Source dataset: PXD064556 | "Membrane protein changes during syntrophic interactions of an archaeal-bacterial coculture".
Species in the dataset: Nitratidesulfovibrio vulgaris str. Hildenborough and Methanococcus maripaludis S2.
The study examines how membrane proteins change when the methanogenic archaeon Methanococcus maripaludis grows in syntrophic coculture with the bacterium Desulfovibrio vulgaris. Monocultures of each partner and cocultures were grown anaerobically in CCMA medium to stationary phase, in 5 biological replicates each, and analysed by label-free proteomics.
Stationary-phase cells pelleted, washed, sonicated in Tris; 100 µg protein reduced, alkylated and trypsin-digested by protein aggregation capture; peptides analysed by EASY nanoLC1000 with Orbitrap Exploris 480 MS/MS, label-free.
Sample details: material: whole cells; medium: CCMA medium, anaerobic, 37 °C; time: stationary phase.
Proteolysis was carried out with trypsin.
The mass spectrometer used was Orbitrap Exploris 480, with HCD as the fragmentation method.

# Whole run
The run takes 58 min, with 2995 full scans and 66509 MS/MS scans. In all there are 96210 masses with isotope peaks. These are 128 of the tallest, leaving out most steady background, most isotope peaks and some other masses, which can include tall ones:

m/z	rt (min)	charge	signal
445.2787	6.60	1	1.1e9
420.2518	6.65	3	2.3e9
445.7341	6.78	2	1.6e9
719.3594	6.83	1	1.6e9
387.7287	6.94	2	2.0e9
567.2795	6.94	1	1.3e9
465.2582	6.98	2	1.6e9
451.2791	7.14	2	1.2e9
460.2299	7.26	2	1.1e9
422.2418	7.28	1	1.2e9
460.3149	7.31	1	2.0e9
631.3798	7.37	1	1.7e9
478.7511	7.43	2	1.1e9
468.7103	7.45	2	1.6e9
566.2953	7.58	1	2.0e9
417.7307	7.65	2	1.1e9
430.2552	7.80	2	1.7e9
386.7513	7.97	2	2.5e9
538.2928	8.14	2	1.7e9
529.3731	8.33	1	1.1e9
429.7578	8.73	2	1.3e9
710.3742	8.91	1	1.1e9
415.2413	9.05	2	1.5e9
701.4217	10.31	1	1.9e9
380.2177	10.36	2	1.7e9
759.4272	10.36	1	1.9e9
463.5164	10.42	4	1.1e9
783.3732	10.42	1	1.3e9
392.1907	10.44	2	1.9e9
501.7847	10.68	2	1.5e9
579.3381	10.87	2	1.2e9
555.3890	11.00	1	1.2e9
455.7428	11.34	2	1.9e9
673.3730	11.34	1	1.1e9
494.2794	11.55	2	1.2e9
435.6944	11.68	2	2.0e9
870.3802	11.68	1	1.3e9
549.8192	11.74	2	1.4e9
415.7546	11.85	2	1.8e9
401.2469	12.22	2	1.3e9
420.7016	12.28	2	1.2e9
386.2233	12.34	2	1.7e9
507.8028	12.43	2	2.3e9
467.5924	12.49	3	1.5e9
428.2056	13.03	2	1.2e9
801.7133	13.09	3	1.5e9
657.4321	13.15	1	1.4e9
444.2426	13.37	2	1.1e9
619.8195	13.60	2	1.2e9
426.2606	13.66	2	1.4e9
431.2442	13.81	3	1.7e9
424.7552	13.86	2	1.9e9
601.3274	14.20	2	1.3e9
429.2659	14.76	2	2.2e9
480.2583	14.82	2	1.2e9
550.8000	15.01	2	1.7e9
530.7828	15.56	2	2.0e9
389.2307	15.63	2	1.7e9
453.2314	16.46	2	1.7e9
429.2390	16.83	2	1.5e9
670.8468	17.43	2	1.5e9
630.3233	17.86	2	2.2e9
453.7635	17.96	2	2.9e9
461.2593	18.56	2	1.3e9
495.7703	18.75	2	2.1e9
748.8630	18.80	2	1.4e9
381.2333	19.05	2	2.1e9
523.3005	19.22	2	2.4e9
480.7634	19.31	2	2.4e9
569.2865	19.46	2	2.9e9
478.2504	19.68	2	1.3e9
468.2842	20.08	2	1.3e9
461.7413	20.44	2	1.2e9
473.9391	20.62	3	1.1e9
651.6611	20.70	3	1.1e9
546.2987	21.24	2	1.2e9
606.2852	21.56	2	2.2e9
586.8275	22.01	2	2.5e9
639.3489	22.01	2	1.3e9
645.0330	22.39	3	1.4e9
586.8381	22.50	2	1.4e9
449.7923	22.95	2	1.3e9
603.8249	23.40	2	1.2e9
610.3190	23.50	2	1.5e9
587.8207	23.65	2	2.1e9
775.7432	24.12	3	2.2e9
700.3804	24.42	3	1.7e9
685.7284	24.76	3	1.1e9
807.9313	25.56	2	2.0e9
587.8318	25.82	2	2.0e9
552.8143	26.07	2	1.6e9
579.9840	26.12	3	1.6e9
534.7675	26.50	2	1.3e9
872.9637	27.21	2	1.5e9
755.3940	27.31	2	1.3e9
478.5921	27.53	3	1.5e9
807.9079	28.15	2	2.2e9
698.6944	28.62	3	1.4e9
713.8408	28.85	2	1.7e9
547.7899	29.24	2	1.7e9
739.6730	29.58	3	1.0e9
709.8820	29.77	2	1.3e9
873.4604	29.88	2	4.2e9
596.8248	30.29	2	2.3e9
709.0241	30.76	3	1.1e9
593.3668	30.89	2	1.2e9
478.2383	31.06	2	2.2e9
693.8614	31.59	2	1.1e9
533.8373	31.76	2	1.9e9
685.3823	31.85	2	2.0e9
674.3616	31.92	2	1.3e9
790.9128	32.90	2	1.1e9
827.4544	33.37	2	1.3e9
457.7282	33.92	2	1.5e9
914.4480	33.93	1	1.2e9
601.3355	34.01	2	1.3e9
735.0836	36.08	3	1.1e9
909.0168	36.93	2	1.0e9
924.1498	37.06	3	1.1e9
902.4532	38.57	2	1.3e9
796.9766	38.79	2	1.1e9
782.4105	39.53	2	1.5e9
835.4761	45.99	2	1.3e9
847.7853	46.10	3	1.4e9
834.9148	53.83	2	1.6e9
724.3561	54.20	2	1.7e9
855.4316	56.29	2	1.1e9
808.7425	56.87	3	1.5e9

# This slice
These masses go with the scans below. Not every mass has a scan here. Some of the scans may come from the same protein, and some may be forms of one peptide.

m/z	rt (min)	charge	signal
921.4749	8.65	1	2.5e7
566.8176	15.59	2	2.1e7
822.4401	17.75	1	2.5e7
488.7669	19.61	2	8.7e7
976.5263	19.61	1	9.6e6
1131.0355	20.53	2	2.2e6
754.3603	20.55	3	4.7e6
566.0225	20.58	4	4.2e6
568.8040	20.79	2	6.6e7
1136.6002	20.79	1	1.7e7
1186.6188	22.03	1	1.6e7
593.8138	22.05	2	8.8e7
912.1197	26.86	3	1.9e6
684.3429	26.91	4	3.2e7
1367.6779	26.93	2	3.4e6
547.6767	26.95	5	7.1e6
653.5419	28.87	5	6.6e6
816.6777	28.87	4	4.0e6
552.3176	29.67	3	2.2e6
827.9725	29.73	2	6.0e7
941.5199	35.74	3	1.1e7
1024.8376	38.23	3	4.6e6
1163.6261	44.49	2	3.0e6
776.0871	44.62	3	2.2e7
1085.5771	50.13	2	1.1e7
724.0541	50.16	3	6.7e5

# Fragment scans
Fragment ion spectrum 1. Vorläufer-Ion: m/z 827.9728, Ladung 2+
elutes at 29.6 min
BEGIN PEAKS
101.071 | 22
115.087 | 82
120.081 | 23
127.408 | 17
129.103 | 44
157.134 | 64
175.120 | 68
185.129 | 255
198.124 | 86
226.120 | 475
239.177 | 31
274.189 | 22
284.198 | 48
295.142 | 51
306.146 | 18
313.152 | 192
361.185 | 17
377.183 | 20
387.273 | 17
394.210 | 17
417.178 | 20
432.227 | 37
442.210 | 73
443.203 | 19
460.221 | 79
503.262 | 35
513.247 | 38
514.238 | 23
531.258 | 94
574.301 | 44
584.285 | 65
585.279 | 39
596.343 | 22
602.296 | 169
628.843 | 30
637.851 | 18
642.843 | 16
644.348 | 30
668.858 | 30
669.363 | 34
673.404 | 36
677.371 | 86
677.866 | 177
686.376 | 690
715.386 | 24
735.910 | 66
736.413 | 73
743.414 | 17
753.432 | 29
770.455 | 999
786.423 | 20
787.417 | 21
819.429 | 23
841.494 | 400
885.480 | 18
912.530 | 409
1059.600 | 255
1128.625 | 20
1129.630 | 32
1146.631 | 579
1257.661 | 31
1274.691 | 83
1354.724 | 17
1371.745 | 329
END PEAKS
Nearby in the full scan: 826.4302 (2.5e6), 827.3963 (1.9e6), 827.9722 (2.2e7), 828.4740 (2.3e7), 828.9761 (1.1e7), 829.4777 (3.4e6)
What each peak is: 175.120 -> y1 +R, 274.189 -> y2 +V, 387.273 -> y3 +I, 673.404 -> y6 +GTQ, 770.455 -> y7 +P, 841.494 -> y8 +A, 912.530 -> y9 +A, 1059.600 -> y10 +F, 1146.631 -> y11 +S, 1274.691 -> y12 +Q, 637.851 -> y12++, 1371.745 -> y13 +P, 686.376 -> y13++, 735.910 -> y14++ +V, 185.129 -> b2 +LA, 284.198 -> b3 +V, 596.343 -> b6 +PQS, 743.414 -> b7 +F, 885.480 -> b9 +AA, 753.432 -> y7-NH3, 1128.625 -> y11-H2O, 1257.661 -> y12-NH3, 628.843 -> y12-H2O++, 1354.724 -> y13-NH3, 677.371 -> y13-H2O++, 677.866 -> y13-NH3++, 157.134 -> a2, 198.124 -> internal-PQ-CO, 226.120 -> internal-PQ, 295.142 -> internal-PQS-H2O, 306.146 -> internal-SFA, 313.152 -> internal-PQS, 377.183 -> internal-SFAA, 460.221 -> internal-PQSF, 531.258 -> internal-PQSFA, 602.296 -> internal-PQSFAA, 101.071 -> imm. Q, 120.081 -> imm. F, 736.413 -> y14++ 13C
Putative peptide: LAVPQSFAAPGTQIVR, almost certain, 99%
Protein: DNA-binding protein, putative (DVU_0682, Q72E96, Nitratidesulfovibrio vulgaris)

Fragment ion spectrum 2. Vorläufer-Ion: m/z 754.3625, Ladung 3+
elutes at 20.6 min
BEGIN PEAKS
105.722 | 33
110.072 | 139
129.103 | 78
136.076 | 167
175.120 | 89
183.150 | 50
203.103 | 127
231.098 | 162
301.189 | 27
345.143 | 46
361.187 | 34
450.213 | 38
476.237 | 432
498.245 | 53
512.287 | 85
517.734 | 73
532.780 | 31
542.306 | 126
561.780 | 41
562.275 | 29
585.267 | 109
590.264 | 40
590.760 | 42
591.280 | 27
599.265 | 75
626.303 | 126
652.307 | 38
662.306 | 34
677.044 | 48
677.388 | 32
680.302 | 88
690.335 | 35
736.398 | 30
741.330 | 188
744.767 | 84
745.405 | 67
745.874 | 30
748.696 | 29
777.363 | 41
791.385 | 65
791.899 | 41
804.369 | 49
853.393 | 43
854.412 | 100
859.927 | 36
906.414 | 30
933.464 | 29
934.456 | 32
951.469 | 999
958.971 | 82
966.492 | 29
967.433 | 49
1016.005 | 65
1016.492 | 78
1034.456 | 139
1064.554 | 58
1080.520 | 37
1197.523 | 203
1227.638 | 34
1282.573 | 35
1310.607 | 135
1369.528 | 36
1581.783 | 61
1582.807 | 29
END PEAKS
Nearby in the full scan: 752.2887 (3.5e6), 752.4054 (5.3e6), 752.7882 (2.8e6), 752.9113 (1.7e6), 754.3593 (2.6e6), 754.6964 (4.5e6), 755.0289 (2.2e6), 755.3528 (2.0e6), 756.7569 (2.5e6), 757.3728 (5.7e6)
What each peak is: 175.120 -> y1 +R, 361.187 -> y3 +AD, 498.245 -> y4 +H, 626.303 -> y5 +Q, 741.330 -> y6 +D, 854.412 -> y7 +I, 951.469 -> y8 +P, 476.237 -> y8++, 1064.554 -> y9 +L, 532.780 -> y9++, 1581.783 -> y13, 791.385 -> y13++, 859.927 -> y14++ +H, 958.971 -> y16++ +PT, 1080.520 -> y18++ +EN, 231.098 -> b2 +TE, 345.143 -> b3 +N, 680.302 -> b6 +PTH, 777.363 -> b7 +P, 1034.456 -> b9 +EQ, 517.734 -> b9++, 1197.523 -> b10 +Y, 599.265 -> b10++, 1310.607 -> b11 +L, 933.464 -> y8-H2O, 590.264 -> b10-H2O++, 203.103 -> a2, 652.307 -> a6, 450.213 -> internal-NPTH, 110.072 -> imm. H, 136.076 -> imm. Y, 590.760 -> b10-H2O++ 13C
Putative peptide: TENPTHPEQYLPIDQHADR, almost certain, 99%
Protein: DNA-binding protein, putative (DVU_0682, Q72E96, Nitratidesulfovibrio vulgaris)

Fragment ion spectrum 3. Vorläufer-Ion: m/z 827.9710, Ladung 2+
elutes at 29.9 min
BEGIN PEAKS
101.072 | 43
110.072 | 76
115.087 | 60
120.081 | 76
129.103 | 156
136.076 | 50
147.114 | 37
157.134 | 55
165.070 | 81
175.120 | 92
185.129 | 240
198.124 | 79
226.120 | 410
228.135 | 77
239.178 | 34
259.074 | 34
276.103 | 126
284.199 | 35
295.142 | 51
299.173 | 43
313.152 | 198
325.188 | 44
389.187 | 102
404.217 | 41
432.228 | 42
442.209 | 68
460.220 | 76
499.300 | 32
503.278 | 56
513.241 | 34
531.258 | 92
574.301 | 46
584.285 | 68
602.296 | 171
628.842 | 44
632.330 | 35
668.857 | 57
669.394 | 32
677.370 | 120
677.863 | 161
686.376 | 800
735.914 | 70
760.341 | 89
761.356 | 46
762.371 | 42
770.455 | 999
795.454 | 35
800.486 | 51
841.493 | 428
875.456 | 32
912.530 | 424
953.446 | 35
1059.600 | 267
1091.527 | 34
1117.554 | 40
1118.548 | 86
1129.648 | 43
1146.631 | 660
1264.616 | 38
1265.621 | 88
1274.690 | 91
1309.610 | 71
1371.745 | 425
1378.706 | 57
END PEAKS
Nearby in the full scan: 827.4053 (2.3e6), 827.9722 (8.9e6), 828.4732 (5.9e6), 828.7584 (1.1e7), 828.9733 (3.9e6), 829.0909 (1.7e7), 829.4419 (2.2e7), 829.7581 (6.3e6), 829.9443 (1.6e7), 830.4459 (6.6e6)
The same precursor as scan 1 and at about the same time. Shared peaks include that scan's y8, y9, y10, y11, y12, y13, y13++ and y14++.
What each peak is: 175.120 -> y1 +R, 770.455 -> y7, 841.493 -> y8 +A, 912.530 -> y9 +A, 1059.600 -> y10 +F, 1146.631 -> y11 +S, 1274.690 -> y12 +Q, 1371.745 -> y13 +P, 686.376 -> y13++, 735.914 -> y14++ +V, 185.129 -> b2 +LA, 284.199 -> b3 +V, 628.842 -> y12-H2O++, 677.370 -> y13-H2O++, 677.863 -> y13-NH3++, 157.134 -> a2, 198.124 -> internal-PQ-CO, 226.120 -> internal-PQ, 295.142 -> internal-PQS-H2O, 313.152 -> internal-PQS, 325.188 -> internal-VPQ, 460.220 -> internal-PQSF, 531.258 -> internal-PQSFA, 602.296 -> internal-PQSFAA, 101.072 -> imm. Q, 120.081 -> imm. F
Putative peptide: LAVPQSFAAPGTQIVR, almost certain, 99%
Protein: DNA-binding protein, putative (DVU_0682, Q72E96, Nitratidesulfovibrio vulgaris)

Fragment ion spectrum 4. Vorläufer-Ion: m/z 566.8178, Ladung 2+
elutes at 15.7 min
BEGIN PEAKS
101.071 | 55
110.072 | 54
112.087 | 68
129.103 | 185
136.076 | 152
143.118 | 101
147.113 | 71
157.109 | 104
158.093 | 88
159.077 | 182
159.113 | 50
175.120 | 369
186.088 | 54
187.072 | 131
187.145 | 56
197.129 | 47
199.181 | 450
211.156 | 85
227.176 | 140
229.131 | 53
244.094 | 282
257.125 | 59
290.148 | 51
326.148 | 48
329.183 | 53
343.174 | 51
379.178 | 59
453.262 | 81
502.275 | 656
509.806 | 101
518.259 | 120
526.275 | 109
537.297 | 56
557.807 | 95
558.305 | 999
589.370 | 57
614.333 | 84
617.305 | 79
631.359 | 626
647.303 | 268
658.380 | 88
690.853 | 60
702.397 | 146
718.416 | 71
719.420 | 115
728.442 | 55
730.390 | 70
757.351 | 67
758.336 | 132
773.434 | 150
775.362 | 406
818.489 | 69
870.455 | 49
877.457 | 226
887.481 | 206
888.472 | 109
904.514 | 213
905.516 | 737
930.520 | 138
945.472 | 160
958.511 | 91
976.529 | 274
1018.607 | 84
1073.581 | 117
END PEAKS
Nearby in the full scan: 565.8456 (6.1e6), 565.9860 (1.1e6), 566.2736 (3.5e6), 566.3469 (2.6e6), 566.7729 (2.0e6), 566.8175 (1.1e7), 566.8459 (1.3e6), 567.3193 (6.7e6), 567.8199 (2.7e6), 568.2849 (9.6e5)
What each peak is: 175.120 -> y1 +R, 502.275 -> y5, 617.305 -> y6 +D, 730.390 -> y7 +L, 877.457 -> y8 +F, 976.529 -> y9 +V, 631.359 -> b5, 702.397 -> b6 +A, 773.434 -> b7 +A, 887.481 -> b8 +N, 958.511 -> b9 +A, 157.109 -> y1-H2O, 158.093 -> y1-NH3, 229.131 -> y2-NH3, 343.174 -> y3-NH3, 614.333 -> b5-NH3, 870.455 -> b8-NH3, 930.520 -> a9, 557.807 -> precursor-H2O++, 558.305 -> precursor-NH3++, 186.088 -> internal-AN, 257.125 -> internal-AAN, 112.087 -> imm. R-NH3
Putative peptide: RVFLDAANAR, almost certain, 99%
Protein: DNA-binding protein, putative (DVU_0682, Q72E96, Nitratidesulfovibrio vulgaris)
Probable co-eluting peptide: DAGLQEEVDR, charge 2, m/z 566.27; its peaks: 187.072 -> b2, 244.094 -> b3, 290.148 -> y2, 518.259 -> y4, 647.303 -> y5, 775.362 -> y6, 945.472 -> y8

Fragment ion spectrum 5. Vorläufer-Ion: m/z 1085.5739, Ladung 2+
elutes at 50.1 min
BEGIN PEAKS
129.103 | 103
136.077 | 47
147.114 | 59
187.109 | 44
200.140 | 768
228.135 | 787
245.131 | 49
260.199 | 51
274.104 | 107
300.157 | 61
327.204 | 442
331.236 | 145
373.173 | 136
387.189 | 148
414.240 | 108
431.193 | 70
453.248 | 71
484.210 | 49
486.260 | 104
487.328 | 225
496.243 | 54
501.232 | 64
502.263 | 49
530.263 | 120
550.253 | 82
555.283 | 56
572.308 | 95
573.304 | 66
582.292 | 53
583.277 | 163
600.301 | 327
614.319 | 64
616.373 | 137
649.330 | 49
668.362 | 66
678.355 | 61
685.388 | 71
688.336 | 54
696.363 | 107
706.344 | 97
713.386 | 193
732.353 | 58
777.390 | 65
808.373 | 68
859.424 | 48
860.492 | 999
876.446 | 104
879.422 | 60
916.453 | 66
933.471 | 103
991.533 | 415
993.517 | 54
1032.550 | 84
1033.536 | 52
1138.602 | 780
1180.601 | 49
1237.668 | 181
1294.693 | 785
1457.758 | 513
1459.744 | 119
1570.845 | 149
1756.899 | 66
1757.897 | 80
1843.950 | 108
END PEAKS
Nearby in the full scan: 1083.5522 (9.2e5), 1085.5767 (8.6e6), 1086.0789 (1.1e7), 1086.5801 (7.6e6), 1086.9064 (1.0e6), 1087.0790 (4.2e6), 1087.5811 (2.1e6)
What each peak is: 147.114 -> y1 +K, 260.199 -> y2 +I, 331.236 -> y3 +A, 487.328 -> y5 +GV, 616.373 -> y6 +E, 860.492 -> y8 +PF, 991.533 -> y9 +M, 1138.602 -> y10 +F, 1237.668 -> y11 +V, 1294.693 -> y12 +G, 1457.758 -> y13 +Y, 1570.845 -> y14 +L, 1756.899 -> y16 +GE, 1843.950 -> y17 +S, 228.135 -> b2 +NI, 327.204 -> b3 +V, 414.240 -> b4 +S, 600.301 -> b6 +GE, 713.386 -> b7 +L, 876.446 -> b8 +Y, 933.471 -> b9 +G, 1032.550 -> b10 +V, 129.103 -> y1-H2O, 453.248 -> b5-H2O, 582.292 -> b6-H2O, 583.277 -> b6-NH3, 696.363 -> b7-NH3, 859.424 -> b8-NH3, 916.453 -> b9-NH3, 200.140 -> a2, 572.308 -> a6, 685.388 -> a7, 187.109 -> internal-VS, 245.131 -> internal-PF, 274.104 -> internal-SGE, 300.157 -> internal-GEL, 373.173 -> internal-VSGE, 387.189 -> internal-SGEL, 431.193 -> internal-PFEG, 530.263 -> internal-PFEGV, 136.077 -> imm. Y, 1757.897 -> y16 13C
Putative peptide: NIVSGELYGVFMPFEGVAIK, almost certain, 99%
Protein: DNA-binding protein, putative (DVU_0682, Q72E96, Nitratidesulfovibrio vulgaris)

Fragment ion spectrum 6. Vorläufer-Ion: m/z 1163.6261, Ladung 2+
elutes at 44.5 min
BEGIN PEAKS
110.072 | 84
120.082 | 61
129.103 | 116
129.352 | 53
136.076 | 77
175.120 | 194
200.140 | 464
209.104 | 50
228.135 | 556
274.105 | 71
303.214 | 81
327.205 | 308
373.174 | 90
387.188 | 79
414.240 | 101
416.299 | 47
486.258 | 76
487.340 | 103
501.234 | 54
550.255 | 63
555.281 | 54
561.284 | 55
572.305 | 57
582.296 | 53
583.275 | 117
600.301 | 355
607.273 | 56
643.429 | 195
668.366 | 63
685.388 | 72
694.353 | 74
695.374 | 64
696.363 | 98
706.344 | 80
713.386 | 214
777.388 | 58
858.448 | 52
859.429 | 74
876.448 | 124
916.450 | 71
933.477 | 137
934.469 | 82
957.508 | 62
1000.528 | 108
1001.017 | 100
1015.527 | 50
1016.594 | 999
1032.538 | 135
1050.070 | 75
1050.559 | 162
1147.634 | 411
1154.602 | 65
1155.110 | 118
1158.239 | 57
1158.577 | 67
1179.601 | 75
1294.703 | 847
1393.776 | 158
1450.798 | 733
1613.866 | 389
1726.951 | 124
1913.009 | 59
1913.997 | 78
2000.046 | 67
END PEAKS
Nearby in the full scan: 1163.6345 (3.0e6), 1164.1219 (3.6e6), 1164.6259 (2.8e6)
Relative to scan 5, this peptide measures about 156.10 Da heavier. Shared peaks include that scan's b2, b3, b4, b6, b7, b8, b9 and b10. Moved by the same mass: scan 5's y1 to 303.214 (y2 here), y2 to 416.299 (y3 here), y3 to 487.340 (y4 here), y5 to 643.429 (y6 here), y8 to 1016.594 (y9 here).
What each peak is: 175.120 -> y1 +R, 303.214 -> y2 +K, 416.299 -> y3 +I, 487.340 -> y4 +A, 643.429 -> y6 +GV, 1016.594 -> y9 +PFE, 1147.634 -> y10 +M, 1294.703 -> y11 +F, 1393.776 -> y12 +V, 1450.798 -> y13 +G, 1613.866 -> y14 +Y, 1726.951 -> y15 +L, 1913.009 -> y17 +GE, 2000.046 -> y18 +S, 1000.528 -> y18++, 1050.070 -> y19++ +V, 228.135 -> b2 +NI, 327.205 -> b3 +V, 414.240 -> b4 +S, 600.301 -> b6 +GE, 713.386 -> b7 +L, 876.448 -> b8 +Y, 933.477 -> b9 +G, 1032.538 -> b10 +V, 1179.601 -> b11 +F, 582.296 -> b6-H2O, 583.275 -> b6-NH3, 695.374 -> b7-H2O, 696.363 -> b7-NH3, 858.448 -> b8-H2O, 859.429 -> b8-NH3, 916.450 -> b9-NH3, 1015.527 -> b10-NH3, 200.140 -> a2, 572.305 -> a6, 685.388 -> a7, 1154.602 -> precursor-H2O++, 1155.110 -> precursor-NH3++, 274.105 -> internal-SGE, 373.174 -> internal-VSGE, 387.188 -> internal-SGEL, 120.082 -> imm. F, 136.076 -> imm. Y, 1913.997 -> y17 13C
Putative peptide: NIVSGELYGVFMPFEGVAIKR, almost certain, 99%
Protein: DNA-binding protein, putative (DVU_0682, Q72E96, Nitratidesulfovibrio vulgaris)

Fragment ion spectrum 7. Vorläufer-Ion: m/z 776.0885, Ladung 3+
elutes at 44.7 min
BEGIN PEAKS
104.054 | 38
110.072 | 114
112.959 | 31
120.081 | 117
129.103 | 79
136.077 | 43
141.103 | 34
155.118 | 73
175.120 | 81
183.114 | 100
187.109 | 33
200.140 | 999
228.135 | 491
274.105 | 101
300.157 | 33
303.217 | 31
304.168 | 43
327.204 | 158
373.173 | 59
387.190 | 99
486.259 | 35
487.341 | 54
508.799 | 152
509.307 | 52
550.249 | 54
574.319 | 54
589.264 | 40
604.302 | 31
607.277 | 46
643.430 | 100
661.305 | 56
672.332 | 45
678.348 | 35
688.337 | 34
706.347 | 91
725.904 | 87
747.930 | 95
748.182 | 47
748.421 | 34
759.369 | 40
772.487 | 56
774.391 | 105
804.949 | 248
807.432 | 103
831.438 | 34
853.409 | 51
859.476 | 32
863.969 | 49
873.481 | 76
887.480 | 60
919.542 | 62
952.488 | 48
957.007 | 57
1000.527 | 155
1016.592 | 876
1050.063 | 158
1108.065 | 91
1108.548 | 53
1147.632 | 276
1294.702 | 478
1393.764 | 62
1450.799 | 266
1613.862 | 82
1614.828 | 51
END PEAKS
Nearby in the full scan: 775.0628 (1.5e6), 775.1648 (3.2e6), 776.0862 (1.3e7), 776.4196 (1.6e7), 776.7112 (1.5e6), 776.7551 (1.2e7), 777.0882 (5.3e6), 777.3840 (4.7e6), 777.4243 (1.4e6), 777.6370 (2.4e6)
Same neutral mass as scan 6, at another charge and at about the same time. Recurring here: that scan's y9, y10, y11, y12, y13, y14, y18++ and y19++.
What each peak is: 175.120 -> y1 +R, 303.217 -> y2 +K, 487.341 -> y4 +AI, 643.430 -> y6 +GV, 919.542 -> y8 +FE, 1016.592 -> y9 +P, 508.799 -> y9++, 1147.632 -> y10 +M, 574.319 -> y10++, 1294.702 -> y11 +F, 1393.764 -> y12 +V, 1450.799 -> y13 +G, 725.904 -> y13++, 1613.862 -> y14 +Y, 807.432 -> y14++, 863.969 -> y15++ +L, 957.007 -> y17++ +GE, 1000.527 -> y18++ +S, 1050.063 -> y19++ +V, 228.135 -> b2 +NI, 327.204 -> b3 +V, 200.140 -> a2, 187.109 -> internal-VS, 274.105 -> internal-SGE, 300.157 -> internal-GEL, 304.168 -> internal-GVF, 373.173 -> internal-VSGE, 387.190 -> internal-SGEL, 104.054 -> imm. M, 120.081 -> imm. F, 136.077 -> imm. Y
Putative peptide: NIVSGELYGVFMPFEGVAIKR, almost certain, 99%
Protein: DNA-binding protein, putative (DVU_0682, Q72E96, Nitratidesulfovibrio vulgaris)

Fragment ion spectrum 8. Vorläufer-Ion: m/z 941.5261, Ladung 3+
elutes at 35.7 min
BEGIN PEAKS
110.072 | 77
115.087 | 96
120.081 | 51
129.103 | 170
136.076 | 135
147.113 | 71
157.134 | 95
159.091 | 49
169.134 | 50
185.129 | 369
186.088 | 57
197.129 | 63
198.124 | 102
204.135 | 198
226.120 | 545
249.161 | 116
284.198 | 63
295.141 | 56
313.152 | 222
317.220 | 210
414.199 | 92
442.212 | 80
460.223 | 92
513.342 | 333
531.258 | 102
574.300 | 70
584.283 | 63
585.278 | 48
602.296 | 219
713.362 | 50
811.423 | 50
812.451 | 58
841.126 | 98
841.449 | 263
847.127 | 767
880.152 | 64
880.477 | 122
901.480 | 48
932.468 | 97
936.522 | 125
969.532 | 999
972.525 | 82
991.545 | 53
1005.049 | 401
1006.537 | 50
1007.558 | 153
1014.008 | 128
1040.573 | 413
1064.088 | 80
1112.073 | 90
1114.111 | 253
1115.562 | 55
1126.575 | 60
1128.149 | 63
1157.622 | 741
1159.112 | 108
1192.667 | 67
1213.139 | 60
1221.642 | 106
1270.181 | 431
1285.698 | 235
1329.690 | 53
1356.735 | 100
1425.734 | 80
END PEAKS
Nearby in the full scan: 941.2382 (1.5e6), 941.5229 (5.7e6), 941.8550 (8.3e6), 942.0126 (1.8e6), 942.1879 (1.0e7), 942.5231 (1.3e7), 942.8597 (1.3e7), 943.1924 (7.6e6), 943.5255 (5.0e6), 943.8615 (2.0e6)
Against scan 1, the neutral mass is about 1167.63 Da heavier. The peaks in common include that scan's b2 and b3. Shifted by that mass, divided by the ion's charge: that scan's y12++ to 1221.642 (y24++ here), y13++ to 1270.181 (y25++ here).
What each peak is: 147.113 -> y1 +K, 204.135 -> y2 +G, 317.220 -> y3 +I, 513.342 -> y5 +PV, 901.480 -> y9, 972.525 -> y10 +A, 969.532 -> y19++, 1005.049 -> y20++ +A, 1040.573 -> y21++ +A, 1114.111 -> y22++ +F, 1157.622 -> y23++ +S, 1221.642 -> y24++ +Q, 1270.181 -> y25++ +P, 185.129 -> b2 +LA, 284.198 -> b3 +V, 129.103 -> y1-H2O, 1213.139 -> y24-NH3++, 157.134 -> a2, 169.134 -> internal-VP-CO, 197.129 -> internal-VP, 198.124 -> internal-PQ-CO, 226.120 -> internal-PQ, 295.141 -> internal-PQS-H2O, 313.152 -> internal-PQS, 460.223 -> internal-PQSF, 531.258 -> internal-PQSFA, 602.296 -> internal-PQSFAA, 120.081 -> imm. F
Putative peptide: LAVPQSFAAPGTQIVRVDAGAMEPVIGK, highly likely, 90%
Protein: DNA-binding protein, putative (DVU_0682, Q72E96, Nitratidesulfovibrio vulgaris)

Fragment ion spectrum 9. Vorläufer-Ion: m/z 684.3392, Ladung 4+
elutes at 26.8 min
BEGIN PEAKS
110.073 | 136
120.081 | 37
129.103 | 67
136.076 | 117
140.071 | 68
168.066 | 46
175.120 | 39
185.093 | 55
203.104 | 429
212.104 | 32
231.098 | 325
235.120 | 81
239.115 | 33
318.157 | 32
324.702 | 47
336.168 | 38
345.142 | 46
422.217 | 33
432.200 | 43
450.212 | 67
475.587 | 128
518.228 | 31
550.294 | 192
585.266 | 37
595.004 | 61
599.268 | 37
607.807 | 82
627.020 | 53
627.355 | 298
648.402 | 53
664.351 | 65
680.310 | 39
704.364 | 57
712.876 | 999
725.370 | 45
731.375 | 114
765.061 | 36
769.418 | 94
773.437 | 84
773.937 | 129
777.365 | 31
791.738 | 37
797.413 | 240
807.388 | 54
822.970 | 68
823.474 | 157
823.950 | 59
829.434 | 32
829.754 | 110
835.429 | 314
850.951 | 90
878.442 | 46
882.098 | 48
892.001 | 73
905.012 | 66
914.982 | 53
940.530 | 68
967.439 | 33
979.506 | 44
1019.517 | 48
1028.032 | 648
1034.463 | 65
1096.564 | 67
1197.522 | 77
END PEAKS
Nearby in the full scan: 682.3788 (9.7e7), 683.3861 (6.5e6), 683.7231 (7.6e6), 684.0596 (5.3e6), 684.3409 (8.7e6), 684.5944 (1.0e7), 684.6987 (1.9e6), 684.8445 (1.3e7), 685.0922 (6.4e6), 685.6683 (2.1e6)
Relative to scan 2, this peptide measures about 473.26 Da heavier. Shared peaks include scan 2's b2, b3, b6, b7, b9, b10, b10++ and y1. Moved by the same mass, divided by the ion's charge: scan 2's y8++ to 712.876 (y12++ here), y9++ to 769.418 (y13++ here), y13++ to 1028.032 (y17++ here), y14++ to 1096.564 (y18++ here).
What each peak is: 175.120 -> y1 +R, 648.402 -> y5, 324.702 -> y5++, 550.294 -> y9++, 607.807 -> y10++ +D, 664.351 -> y11++ +I, 712.876 -> y12++ +P, 475.587 -> y12+++, 769.418 -> y13++ +L, 850.951 -> y14++ +Y, 914.982 -> y15++ +Q, 979.506 -> y16++ +E, 1028.032 -> y17++ +P, 1096.564 -> y18++ +H, 731.375 -> y18+++, 765.061 -> y19+++ +T, 797.413 -> y20+++ +P, 835.429 -> y21+++ +N, 878.442 -> y22+++ +E, 231.098 -> b2 +TE, 345.142 -> b3 +N, 680.310 -> b6 +PTH, 777.365 -> b7 +P, 1034.463 -> b9 +EQ, 1197.522 -> b10 +Y, 599.268 -> b10++, 704.364 -> y12-NH3++, 1019.517 -> y17-NH3++, 203.104 -> a2, 212.104 -> internal-NP, 235.120 -> internal-HP, 239.115 -> internal-TH, 318.157 -> internal-PTH-H2O, 336.168 -> internal-PTH, 450.212 -> internal-NPTH, 518.228 -> internal-PEQY, 110.073 -> imm. H, 120.081 -> imm. F, 136.076 -> imm. Y
Putative peptide: TENPTHPEQYLPIDQHADRIFGR, almost certain, 99%
Protein: DNA-binding protein, putative (DVU_0682, Q72E96, Nitratidesulfovibrio vulgaris)

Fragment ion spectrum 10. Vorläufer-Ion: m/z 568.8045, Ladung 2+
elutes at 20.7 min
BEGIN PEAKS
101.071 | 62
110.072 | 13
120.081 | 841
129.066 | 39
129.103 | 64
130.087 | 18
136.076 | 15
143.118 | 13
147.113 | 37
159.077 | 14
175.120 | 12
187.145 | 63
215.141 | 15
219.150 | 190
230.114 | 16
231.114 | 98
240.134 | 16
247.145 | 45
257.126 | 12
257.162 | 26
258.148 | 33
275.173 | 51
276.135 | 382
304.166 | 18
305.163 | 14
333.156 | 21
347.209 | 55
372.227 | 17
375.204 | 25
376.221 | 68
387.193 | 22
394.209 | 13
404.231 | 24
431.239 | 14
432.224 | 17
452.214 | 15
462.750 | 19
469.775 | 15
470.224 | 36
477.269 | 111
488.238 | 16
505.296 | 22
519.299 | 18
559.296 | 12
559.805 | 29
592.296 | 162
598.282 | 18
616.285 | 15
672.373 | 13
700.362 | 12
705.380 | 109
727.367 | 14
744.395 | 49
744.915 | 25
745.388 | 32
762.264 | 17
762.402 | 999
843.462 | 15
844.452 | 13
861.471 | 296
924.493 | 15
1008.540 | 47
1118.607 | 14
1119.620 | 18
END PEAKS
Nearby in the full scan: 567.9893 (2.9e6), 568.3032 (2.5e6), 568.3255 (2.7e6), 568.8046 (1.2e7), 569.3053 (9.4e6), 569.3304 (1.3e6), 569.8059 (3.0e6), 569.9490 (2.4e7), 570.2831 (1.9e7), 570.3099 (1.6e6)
What each peak is: 147.113 -> y1 +K, 275.173 -> y2 +Q, 376.221 -> y3 +T, 477.269 -> y4 +T, 592.296 -> y5 +D, 705.380 -> y6 +I, 762.402 -> y7 +G, 861.471 -> y8 +V, 431.239 -> y8++, 1008.540 -> y9 +F, 129.066 -> b2 +GA, 276.135 -> b3 +F, 375.204 -> b4 +V, 432.224 -> b5 +G, 129.103 -> y1-H2O, 130.087 -> y1-NH3, 257.162 -> y2-H2O, 258.148 -> y2-NH3, 744.395 -> y7-H2O, 843.462 -> y8-H2O, 844.452 -> y8-NH3, 101.071 -> a2, 347.209 -> a4, 404.231 -> a5, 219.150 -> internal-FV-CO, 230.114 -> internal-TQ, 247.145 -> internal-FV, 304.166 -> internal-FVG, 120.081 -> imm. F
Putative peptide: GAFVGIDTTQK, almost certain, 99%
Protein: DNA-binding protein, putative (DVU_0682, Q72E96, Nitratidesulfovibrio vulgaris)

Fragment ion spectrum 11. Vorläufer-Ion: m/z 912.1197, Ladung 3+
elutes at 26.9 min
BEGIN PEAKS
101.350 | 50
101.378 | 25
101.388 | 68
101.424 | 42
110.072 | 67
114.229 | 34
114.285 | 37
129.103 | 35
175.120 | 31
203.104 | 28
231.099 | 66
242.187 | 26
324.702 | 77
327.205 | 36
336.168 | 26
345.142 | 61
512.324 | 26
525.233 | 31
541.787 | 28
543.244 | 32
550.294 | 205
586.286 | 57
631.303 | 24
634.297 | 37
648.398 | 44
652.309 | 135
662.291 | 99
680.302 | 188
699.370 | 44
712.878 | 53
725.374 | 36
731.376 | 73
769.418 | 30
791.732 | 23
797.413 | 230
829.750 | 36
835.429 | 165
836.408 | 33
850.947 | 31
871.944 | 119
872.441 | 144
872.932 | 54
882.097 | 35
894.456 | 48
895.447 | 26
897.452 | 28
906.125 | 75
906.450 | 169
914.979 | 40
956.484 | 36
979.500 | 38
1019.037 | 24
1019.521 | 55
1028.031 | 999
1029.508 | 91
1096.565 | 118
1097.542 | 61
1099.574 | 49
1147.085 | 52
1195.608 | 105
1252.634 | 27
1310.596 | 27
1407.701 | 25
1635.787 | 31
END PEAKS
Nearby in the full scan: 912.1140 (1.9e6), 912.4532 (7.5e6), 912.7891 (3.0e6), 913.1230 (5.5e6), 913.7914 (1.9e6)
The same neutral mass as scan 9, in a different charge state and at about the same time. Recurring here: that scan's y12++, y13++, y14++, y15++, y16++, y17++, y18++ and y20+++.
What each peak is: 175.120 -> y1 +R, 648.398 -> y5, 324.702 -> y5++, 1099.574 -> y9, 550.294 -> y9++, 712.878 -> y12++ +PID, 769.418 -> y13++ +L, 850.947 -> y14++ +Y, 914.979 -> y15++ +Q, 979.500 -> y16++ +E, 1028.031 -> y17++ +P, 1096.565 -> y18++ +H, 1147.085 -> y19++ +T, 1195.608 -> y20++ +P, 797.413 -> y20+++, 1252.634 -> y21++ +N, 231.099 -> b2 +TE, 345.142 -> b3 +N, 543.244 -> b5 +PT, 680.302 -> b6 +H, 1310.596 -> b11, 1635.787 -> b14 +PID, 541.787 -> y9-NH3++, 1019.521 -> y17-NH3++, 525.233 -> b5-H2O, 662.291 -> b6-H2O, 203.104 -> a2, 652.309 -> a6, 906.125 -> precursor-H2O+++, 906.450 -> precursor-NH3+++, 336.168 -> internal-PTH, 110.072 -> imm. H
Putative peptide: TENPTHPEQYLPIDQHADRIFGR, almost certain, 99%
Protein: DNA-binding protein, putative (DVU_0682, Q72E96, Nitratidesulfovibrio vulgaris)

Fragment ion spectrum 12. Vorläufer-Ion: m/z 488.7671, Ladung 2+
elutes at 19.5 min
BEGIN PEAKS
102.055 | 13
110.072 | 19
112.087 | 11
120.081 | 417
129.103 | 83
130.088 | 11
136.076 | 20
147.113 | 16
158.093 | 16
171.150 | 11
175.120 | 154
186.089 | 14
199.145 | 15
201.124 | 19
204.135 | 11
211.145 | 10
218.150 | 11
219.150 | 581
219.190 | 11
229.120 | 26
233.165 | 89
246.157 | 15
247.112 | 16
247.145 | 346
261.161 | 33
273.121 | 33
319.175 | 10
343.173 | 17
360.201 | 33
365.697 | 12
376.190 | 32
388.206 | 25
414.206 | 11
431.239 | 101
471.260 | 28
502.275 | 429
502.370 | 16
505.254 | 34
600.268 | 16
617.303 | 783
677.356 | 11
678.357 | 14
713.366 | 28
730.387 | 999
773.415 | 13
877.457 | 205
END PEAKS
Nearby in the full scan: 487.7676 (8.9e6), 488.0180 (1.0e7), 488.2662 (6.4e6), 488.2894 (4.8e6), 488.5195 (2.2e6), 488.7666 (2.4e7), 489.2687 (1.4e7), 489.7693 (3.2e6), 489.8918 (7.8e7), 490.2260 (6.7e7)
Compared with scan 4, the neutral mass is about 156.10 Da lighter. Shared peaks include that scan's y1, y5, y6, y7 and y8.
What each peak is: 175.120 -> y1 +R, 246.157 -> y2 +A, 360.201 -> y3 +N, 431.239 -> y4 +A, 502.275 -> y5 +A, 617.303 -> y6 +D, 730.387 -> y7 +L, 365.697 -> y7++, 877.457 -> y8 +F, 247.145 -> b2 +VF, 158.093 -> y1-NH3, 343.173 -> y3-NH3, 713.366 -> b7-H2O, 219.150 -> a2, 186.089 -> internal-AN, 201.124 -> internal-LD-CO, 229.120 -> internal-LD, 233.165 -> internal-FL-CO, 261.161 -> internal-FL, 376.190 -> internal-FLD, 112.087 -> imm. R-NH3, 120.081 -> imm. F
Putative peptide: VFLDAANAR, almost certain, 99%
Protein: DNA-binding protein, putative (DVU_0682, Q72E96, Nitratidesulfovibrio vulgaris)

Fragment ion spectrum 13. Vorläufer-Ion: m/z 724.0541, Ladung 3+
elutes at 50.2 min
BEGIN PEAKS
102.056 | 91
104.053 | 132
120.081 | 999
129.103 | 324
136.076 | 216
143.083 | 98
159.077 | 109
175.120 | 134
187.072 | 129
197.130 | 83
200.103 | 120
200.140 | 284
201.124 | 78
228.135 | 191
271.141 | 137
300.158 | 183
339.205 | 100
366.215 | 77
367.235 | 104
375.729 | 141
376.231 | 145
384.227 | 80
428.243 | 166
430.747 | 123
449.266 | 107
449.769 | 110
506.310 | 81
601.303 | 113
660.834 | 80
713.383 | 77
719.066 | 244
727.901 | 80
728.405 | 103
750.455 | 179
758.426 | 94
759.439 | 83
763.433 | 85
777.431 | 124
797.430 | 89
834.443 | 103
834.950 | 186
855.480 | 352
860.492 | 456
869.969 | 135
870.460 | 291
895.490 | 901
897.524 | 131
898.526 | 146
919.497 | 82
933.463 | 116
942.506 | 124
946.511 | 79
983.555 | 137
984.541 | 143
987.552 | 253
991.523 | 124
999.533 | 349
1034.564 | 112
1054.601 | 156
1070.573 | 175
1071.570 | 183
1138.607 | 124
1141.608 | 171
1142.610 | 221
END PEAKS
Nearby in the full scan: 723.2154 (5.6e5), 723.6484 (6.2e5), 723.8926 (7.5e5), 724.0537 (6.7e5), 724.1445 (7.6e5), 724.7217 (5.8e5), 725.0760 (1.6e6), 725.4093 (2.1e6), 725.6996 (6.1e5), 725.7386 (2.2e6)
The same neutral mass as scan 5, at another charge and at about the same time. Recurring here: that scan's b2, b7, b9, y8, y9 and y10.
What each peak is: 763.433 -> y7, 860.492 -> y8 +P, 430.747 -> y8++, 991.523 -> y9 +M, 1138.607 -> y10 +F, 228.135 -> b2 +NI, 713.383 -> b7, 933.463 -> b9 +YG, 129.103 -> y1-H2O, 200.140 -> a2, 300.158 -> internal-GEL, 102.056 -> imm. E, 104.053 -> imm. M, 120.081 -> imm. F, 136.076 -> imm. Y
Putative peptide: NIVSGELYGVFMPFEGVAIK, highly likely, 90%
Protein: DNA-binding protein, putative (DVU_0682, Q72E96, Nitratidesulfovibrio vulgaris)

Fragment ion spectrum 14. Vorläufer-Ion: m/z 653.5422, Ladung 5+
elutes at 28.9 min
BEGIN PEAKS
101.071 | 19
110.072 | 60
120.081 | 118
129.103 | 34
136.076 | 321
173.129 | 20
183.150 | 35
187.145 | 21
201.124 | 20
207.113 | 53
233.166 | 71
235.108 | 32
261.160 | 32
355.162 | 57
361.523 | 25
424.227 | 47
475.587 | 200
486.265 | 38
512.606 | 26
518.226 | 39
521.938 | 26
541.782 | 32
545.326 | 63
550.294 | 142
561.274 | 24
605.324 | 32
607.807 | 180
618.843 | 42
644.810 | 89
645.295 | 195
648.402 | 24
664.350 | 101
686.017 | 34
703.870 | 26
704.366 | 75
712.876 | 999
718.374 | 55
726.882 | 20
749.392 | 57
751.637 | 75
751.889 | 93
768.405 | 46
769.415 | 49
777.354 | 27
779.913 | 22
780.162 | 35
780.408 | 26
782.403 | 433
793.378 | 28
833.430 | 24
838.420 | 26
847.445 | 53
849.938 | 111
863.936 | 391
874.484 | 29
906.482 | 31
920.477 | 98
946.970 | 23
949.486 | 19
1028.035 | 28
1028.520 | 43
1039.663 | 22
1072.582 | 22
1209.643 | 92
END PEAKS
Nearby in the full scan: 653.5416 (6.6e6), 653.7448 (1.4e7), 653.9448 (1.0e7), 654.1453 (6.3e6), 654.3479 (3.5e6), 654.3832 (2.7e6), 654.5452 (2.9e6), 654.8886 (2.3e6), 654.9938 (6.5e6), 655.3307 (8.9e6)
Relative to scan 11, the neutral mass is about 529.34 Da heavier. Shared peaks include that scan's y5, y9++, y12++, y13++ and y17++. Shifted by that mass: scan 11's b3 to 874.484 (b7 here), b5 to 1072.582 (b9 here), b6 to 1209.643 (b10 here).
What each peak is: 648.402 -> y5, 550.294 -> y9++, 607.807 -> y10++ +D, 664.350 -> y11++ +I, 712.876 -> y12++ +P, 475.587 -> y12+++, 769.415 -> y13++ +L, 1028.035 -> y17++, 261.160 -> b2 +FI, 874.484 -> b7, 1072.582 -> b9 +PT, 1209.643 -> b10 +H, 605.324 -> b10++, 718.374 -> b12++ +PE, 782.403 -> b13++ +Q, 521.938 -> b13+++, 863.936 -> b14++ +Y, 920.477 -> b15++ +L, 541.782 -> y9-NH3++, 703.870 -> y12-H2O++, 704.366 -> y12-NH3++, 233.166 -> a2, 355.162 -> internal-PEQ, 518.226 -> internal-PEQY, 101.071 -> imm. Q, 110.072 -> imm. H, 120.081 -> imm. F, 136.076 -> imm. Y
Putative peptide: FILRTENPTHPEQYLPIDQHADRIFGR, almost certain, 99%
Protein: DNA-binding protein, putative (DVU_0682, Q72E96, Nitratidesulfovibrio vulgaris)

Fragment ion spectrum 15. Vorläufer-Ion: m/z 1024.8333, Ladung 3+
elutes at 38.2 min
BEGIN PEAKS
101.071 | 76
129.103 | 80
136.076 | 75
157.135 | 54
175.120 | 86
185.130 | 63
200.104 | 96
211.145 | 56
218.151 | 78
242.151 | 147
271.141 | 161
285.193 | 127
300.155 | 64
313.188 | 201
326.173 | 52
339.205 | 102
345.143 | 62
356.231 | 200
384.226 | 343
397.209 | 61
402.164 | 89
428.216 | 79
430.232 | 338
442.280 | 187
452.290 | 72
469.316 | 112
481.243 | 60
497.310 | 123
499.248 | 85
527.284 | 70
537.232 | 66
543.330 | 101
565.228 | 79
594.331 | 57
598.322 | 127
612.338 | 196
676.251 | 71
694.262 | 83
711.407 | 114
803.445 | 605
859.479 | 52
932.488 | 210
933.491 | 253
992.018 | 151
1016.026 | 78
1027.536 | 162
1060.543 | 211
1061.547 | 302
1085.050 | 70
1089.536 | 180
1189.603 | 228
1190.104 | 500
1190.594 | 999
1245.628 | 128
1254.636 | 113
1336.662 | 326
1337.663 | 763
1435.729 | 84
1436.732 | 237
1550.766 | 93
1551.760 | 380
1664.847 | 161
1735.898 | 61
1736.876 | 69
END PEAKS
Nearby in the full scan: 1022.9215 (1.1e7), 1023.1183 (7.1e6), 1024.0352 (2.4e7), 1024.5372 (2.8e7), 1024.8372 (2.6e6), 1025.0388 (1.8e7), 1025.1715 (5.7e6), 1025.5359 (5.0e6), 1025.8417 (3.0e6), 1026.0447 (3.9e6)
What each peak is: 218.151 -> y2 +AK, 430.232 -> y4 +PD, 1089.536 -> y10, 992.018 -> y19++, 1027.536 -> y20++ +A, 1085.050 -> y21++ +D, 1254.636 -> y24++ +EPL, 345.143 -> b3 +TDQ, 402.164 -> b4 +G, 565.228 -> b5 +Y, 129.103 -> y1-H2O, 1245.628 -> y24-H2O++, 537.232 -> a5, 300.155 -> internal-LDA, 326.173 -> internal-PLD, 339.205 -> internal-APVA, 397.209 -> internal-PLDA, 101.071 -> imm. Q, 136.076 -> imm. Y
Putative peptide: TDQGYEPLDAPVAGLVLEDPARYGDPDAK, highly likely, 90%
Protein: DNA-binding protein, putative (DVU_0682, Q72E96, Nitratidesulfovibrio vulgaris)
Probable co-eluting peptide: LAGAALDVFEQEPYTGPLR, charge 2, m/z 1024.03; its peaks: 175.120 -> y1, 185.130 -> b2, 242.151 -> b3, 313.188 -> b4, 384.226 -> b5, 442.280 -> y4, 497.310 -> b6, 543.330 -> y5, 612.338 -> b7, 711.407 -> b8, 803.445 -> y7, 932.488 -> y8, 1060.543 -> y9, 1336.662 -> y11, 1435.729 -> y12

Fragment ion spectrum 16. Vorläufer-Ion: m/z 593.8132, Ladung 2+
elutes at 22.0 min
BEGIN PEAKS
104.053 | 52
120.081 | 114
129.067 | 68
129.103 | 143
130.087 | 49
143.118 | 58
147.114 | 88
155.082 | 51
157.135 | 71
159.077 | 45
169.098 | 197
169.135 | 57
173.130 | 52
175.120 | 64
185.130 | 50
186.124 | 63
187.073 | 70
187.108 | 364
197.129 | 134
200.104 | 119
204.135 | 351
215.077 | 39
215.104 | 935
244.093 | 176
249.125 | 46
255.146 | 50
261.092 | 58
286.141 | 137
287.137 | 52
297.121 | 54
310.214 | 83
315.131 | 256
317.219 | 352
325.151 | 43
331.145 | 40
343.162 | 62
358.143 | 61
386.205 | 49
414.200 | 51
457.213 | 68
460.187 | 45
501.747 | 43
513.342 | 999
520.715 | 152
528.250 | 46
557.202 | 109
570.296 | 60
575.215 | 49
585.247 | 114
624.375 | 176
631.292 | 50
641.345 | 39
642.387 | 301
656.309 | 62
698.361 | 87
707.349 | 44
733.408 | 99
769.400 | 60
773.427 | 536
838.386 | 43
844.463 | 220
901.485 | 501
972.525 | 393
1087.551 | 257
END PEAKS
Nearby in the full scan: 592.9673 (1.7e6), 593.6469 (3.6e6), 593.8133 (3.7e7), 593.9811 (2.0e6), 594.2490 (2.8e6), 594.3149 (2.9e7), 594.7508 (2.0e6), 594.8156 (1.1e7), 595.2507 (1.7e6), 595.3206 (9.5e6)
Compared with scan 8, the neutral mass is about 1635.94 Da lighter. The peaks in common include that scan's y1, y2, y3, y5, y9 and y10.
What each peak is: 147.114 -> y1 +K, 204.135 -> y2 +G, 317.219 -> y3 +I, 513.342 -> y5 +PV, 642.387 -> y6 +E, 773.427 -> y7 +M, 844.463 -> y8 +A, 901.485 -> y9 +G, 972.525 -> y10 +A, 1087.551 -> y11 +D, 215.104 -> b2 +VD, 286.141 -> b3 +A, 343.162 -> b4 +G, 414.200 -> b5 +A, 129.103 -> y1-H2O, 130.087 -> y1-NH3, 186.124 -> y2-H2O, 624.375 -> y6-H2O, 325.151 -> b4-H2O, 187.108 -> a2, 386.205 -> a5, 129.067 -> internal-AG, 159.077 -> internal-DA-CO, 169.135 -> internal-PV-CO, 187.073 -> internal-DA, 197.129 -> internal-PV, 200.104 -> internal-AGA, 244.093 -> internal-DAG, 261.092 -> internal-ME, 310.214 -> internal-PVI, 315.131 -> internal-DAGA, 331.145 -> internal-AGAM, 358.143 -> internal-MEP, 457.213 -> internal-MEPV, 104.053 -> imm. M
Putative peptide: VDAGAMEPVIGK, almost certain, 99%
Protein: DNA-binding protein, putative (DVU_0682, Q72E96, Nitratidesulfovibrio vulgaris)

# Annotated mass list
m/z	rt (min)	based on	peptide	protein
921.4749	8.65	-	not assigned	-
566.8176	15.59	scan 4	RVFLDAANAR	DNA-binding protein, putative (Q72E96)
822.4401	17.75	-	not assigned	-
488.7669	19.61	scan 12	VFLDAANAR	DNA-binding protein, putative (Q72E96)
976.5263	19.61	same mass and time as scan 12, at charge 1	VFLDAANAR	DNA-binding protein, putative (Q72E96)
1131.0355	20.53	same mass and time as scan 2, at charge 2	TENPTHPEQYLPIDQHADR	DNA-binding protein, putative (Q72E96)
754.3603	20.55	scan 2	TENPTHPEQYLPIDQHADR	DNA-binding protein, putative (Q72E96)
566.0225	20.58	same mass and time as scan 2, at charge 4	TENPTHPEQYLPIDQHADR	DNA-binding protein, putative (Q72E96)
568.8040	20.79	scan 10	GAFVGIDTTQK	DNA-binding protein, putative (Q72E96)
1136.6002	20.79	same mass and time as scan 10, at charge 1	GAFVGIDTTQK	DNA-binding protein, putative (Q72E96)
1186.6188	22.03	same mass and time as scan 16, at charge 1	VDAGAMEPVIGK	DNA-binding protein, putative (Q72E96)
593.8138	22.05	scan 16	VDAGAMEPVIGK	DNA-binding protein, putative (Q72E96)
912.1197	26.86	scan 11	TENPTHPEQYLPIDQHADRIFGR	DNA-binding protein, putative (Q72E96)
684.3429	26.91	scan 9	TENPTHPEQYLPIDQHADRIFGR	DNA-binding protein, putative (Q72E96)
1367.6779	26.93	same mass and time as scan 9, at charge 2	TENPTHPEQYLPIDQHADRIFGR	DNA-binding protein, putative (Q72E96)
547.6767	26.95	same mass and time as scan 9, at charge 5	TENPTHPEQYLPIDQHADRIFGR	DNA-binding protein, putative (Q72E96)
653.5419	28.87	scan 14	FILRTENPTHPEQYLPIDQHADRIFGR	DNA-binding protein, putative (Q72E96)
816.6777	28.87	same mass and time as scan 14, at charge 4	FILRTENPTHPEQYLPIDQHADRIFGR	DNA-binding protein, putative (Q72E96)
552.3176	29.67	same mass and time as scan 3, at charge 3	LAVPQSFAAPGTQIVR	DNA-binding protein, putative (Q72E96)
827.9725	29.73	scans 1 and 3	LAVPQSFAAPGTQIVR	DNA-binding protein, putative (Q72E96)
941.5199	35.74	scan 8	LAVPQSFAAPGTQIVRVDAGAMEPVIGK	DNA-binding protein, putative (Q72E96)
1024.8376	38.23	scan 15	TDQGYEPLDAPVAGLVLEDPARYGDPDAK	DNA-binding protein, putative (Q72E96)
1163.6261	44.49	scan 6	NIVSGELYGVFMPFEGVAIKR	DNA-binding protein, putative (Q72E96)
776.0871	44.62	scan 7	NIVSGELYGVFMPFEGVAIKR	DNA-binding protein, putative (Q72E96)
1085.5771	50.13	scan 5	NIVSGELYGVFMPFEGVAIK	DNA-binding protein, putative (Q72E96)
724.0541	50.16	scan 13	NIVSGELYGVFMPFEGVAIK	DNA-binding protein, putative (Q72E96)

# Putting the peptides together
- Scans 1, 2, 3, 4, 5, 6, 7, 8, 9, 10, 11, 12, 13, 14, 15 and 16: 12 peptides of DNA-binding protein, putative (DVU_0682, Q72E96, Nitratidesulfovibrio vulgaris). These scans cover residues 103-131 and 159-254 of its 262 residues.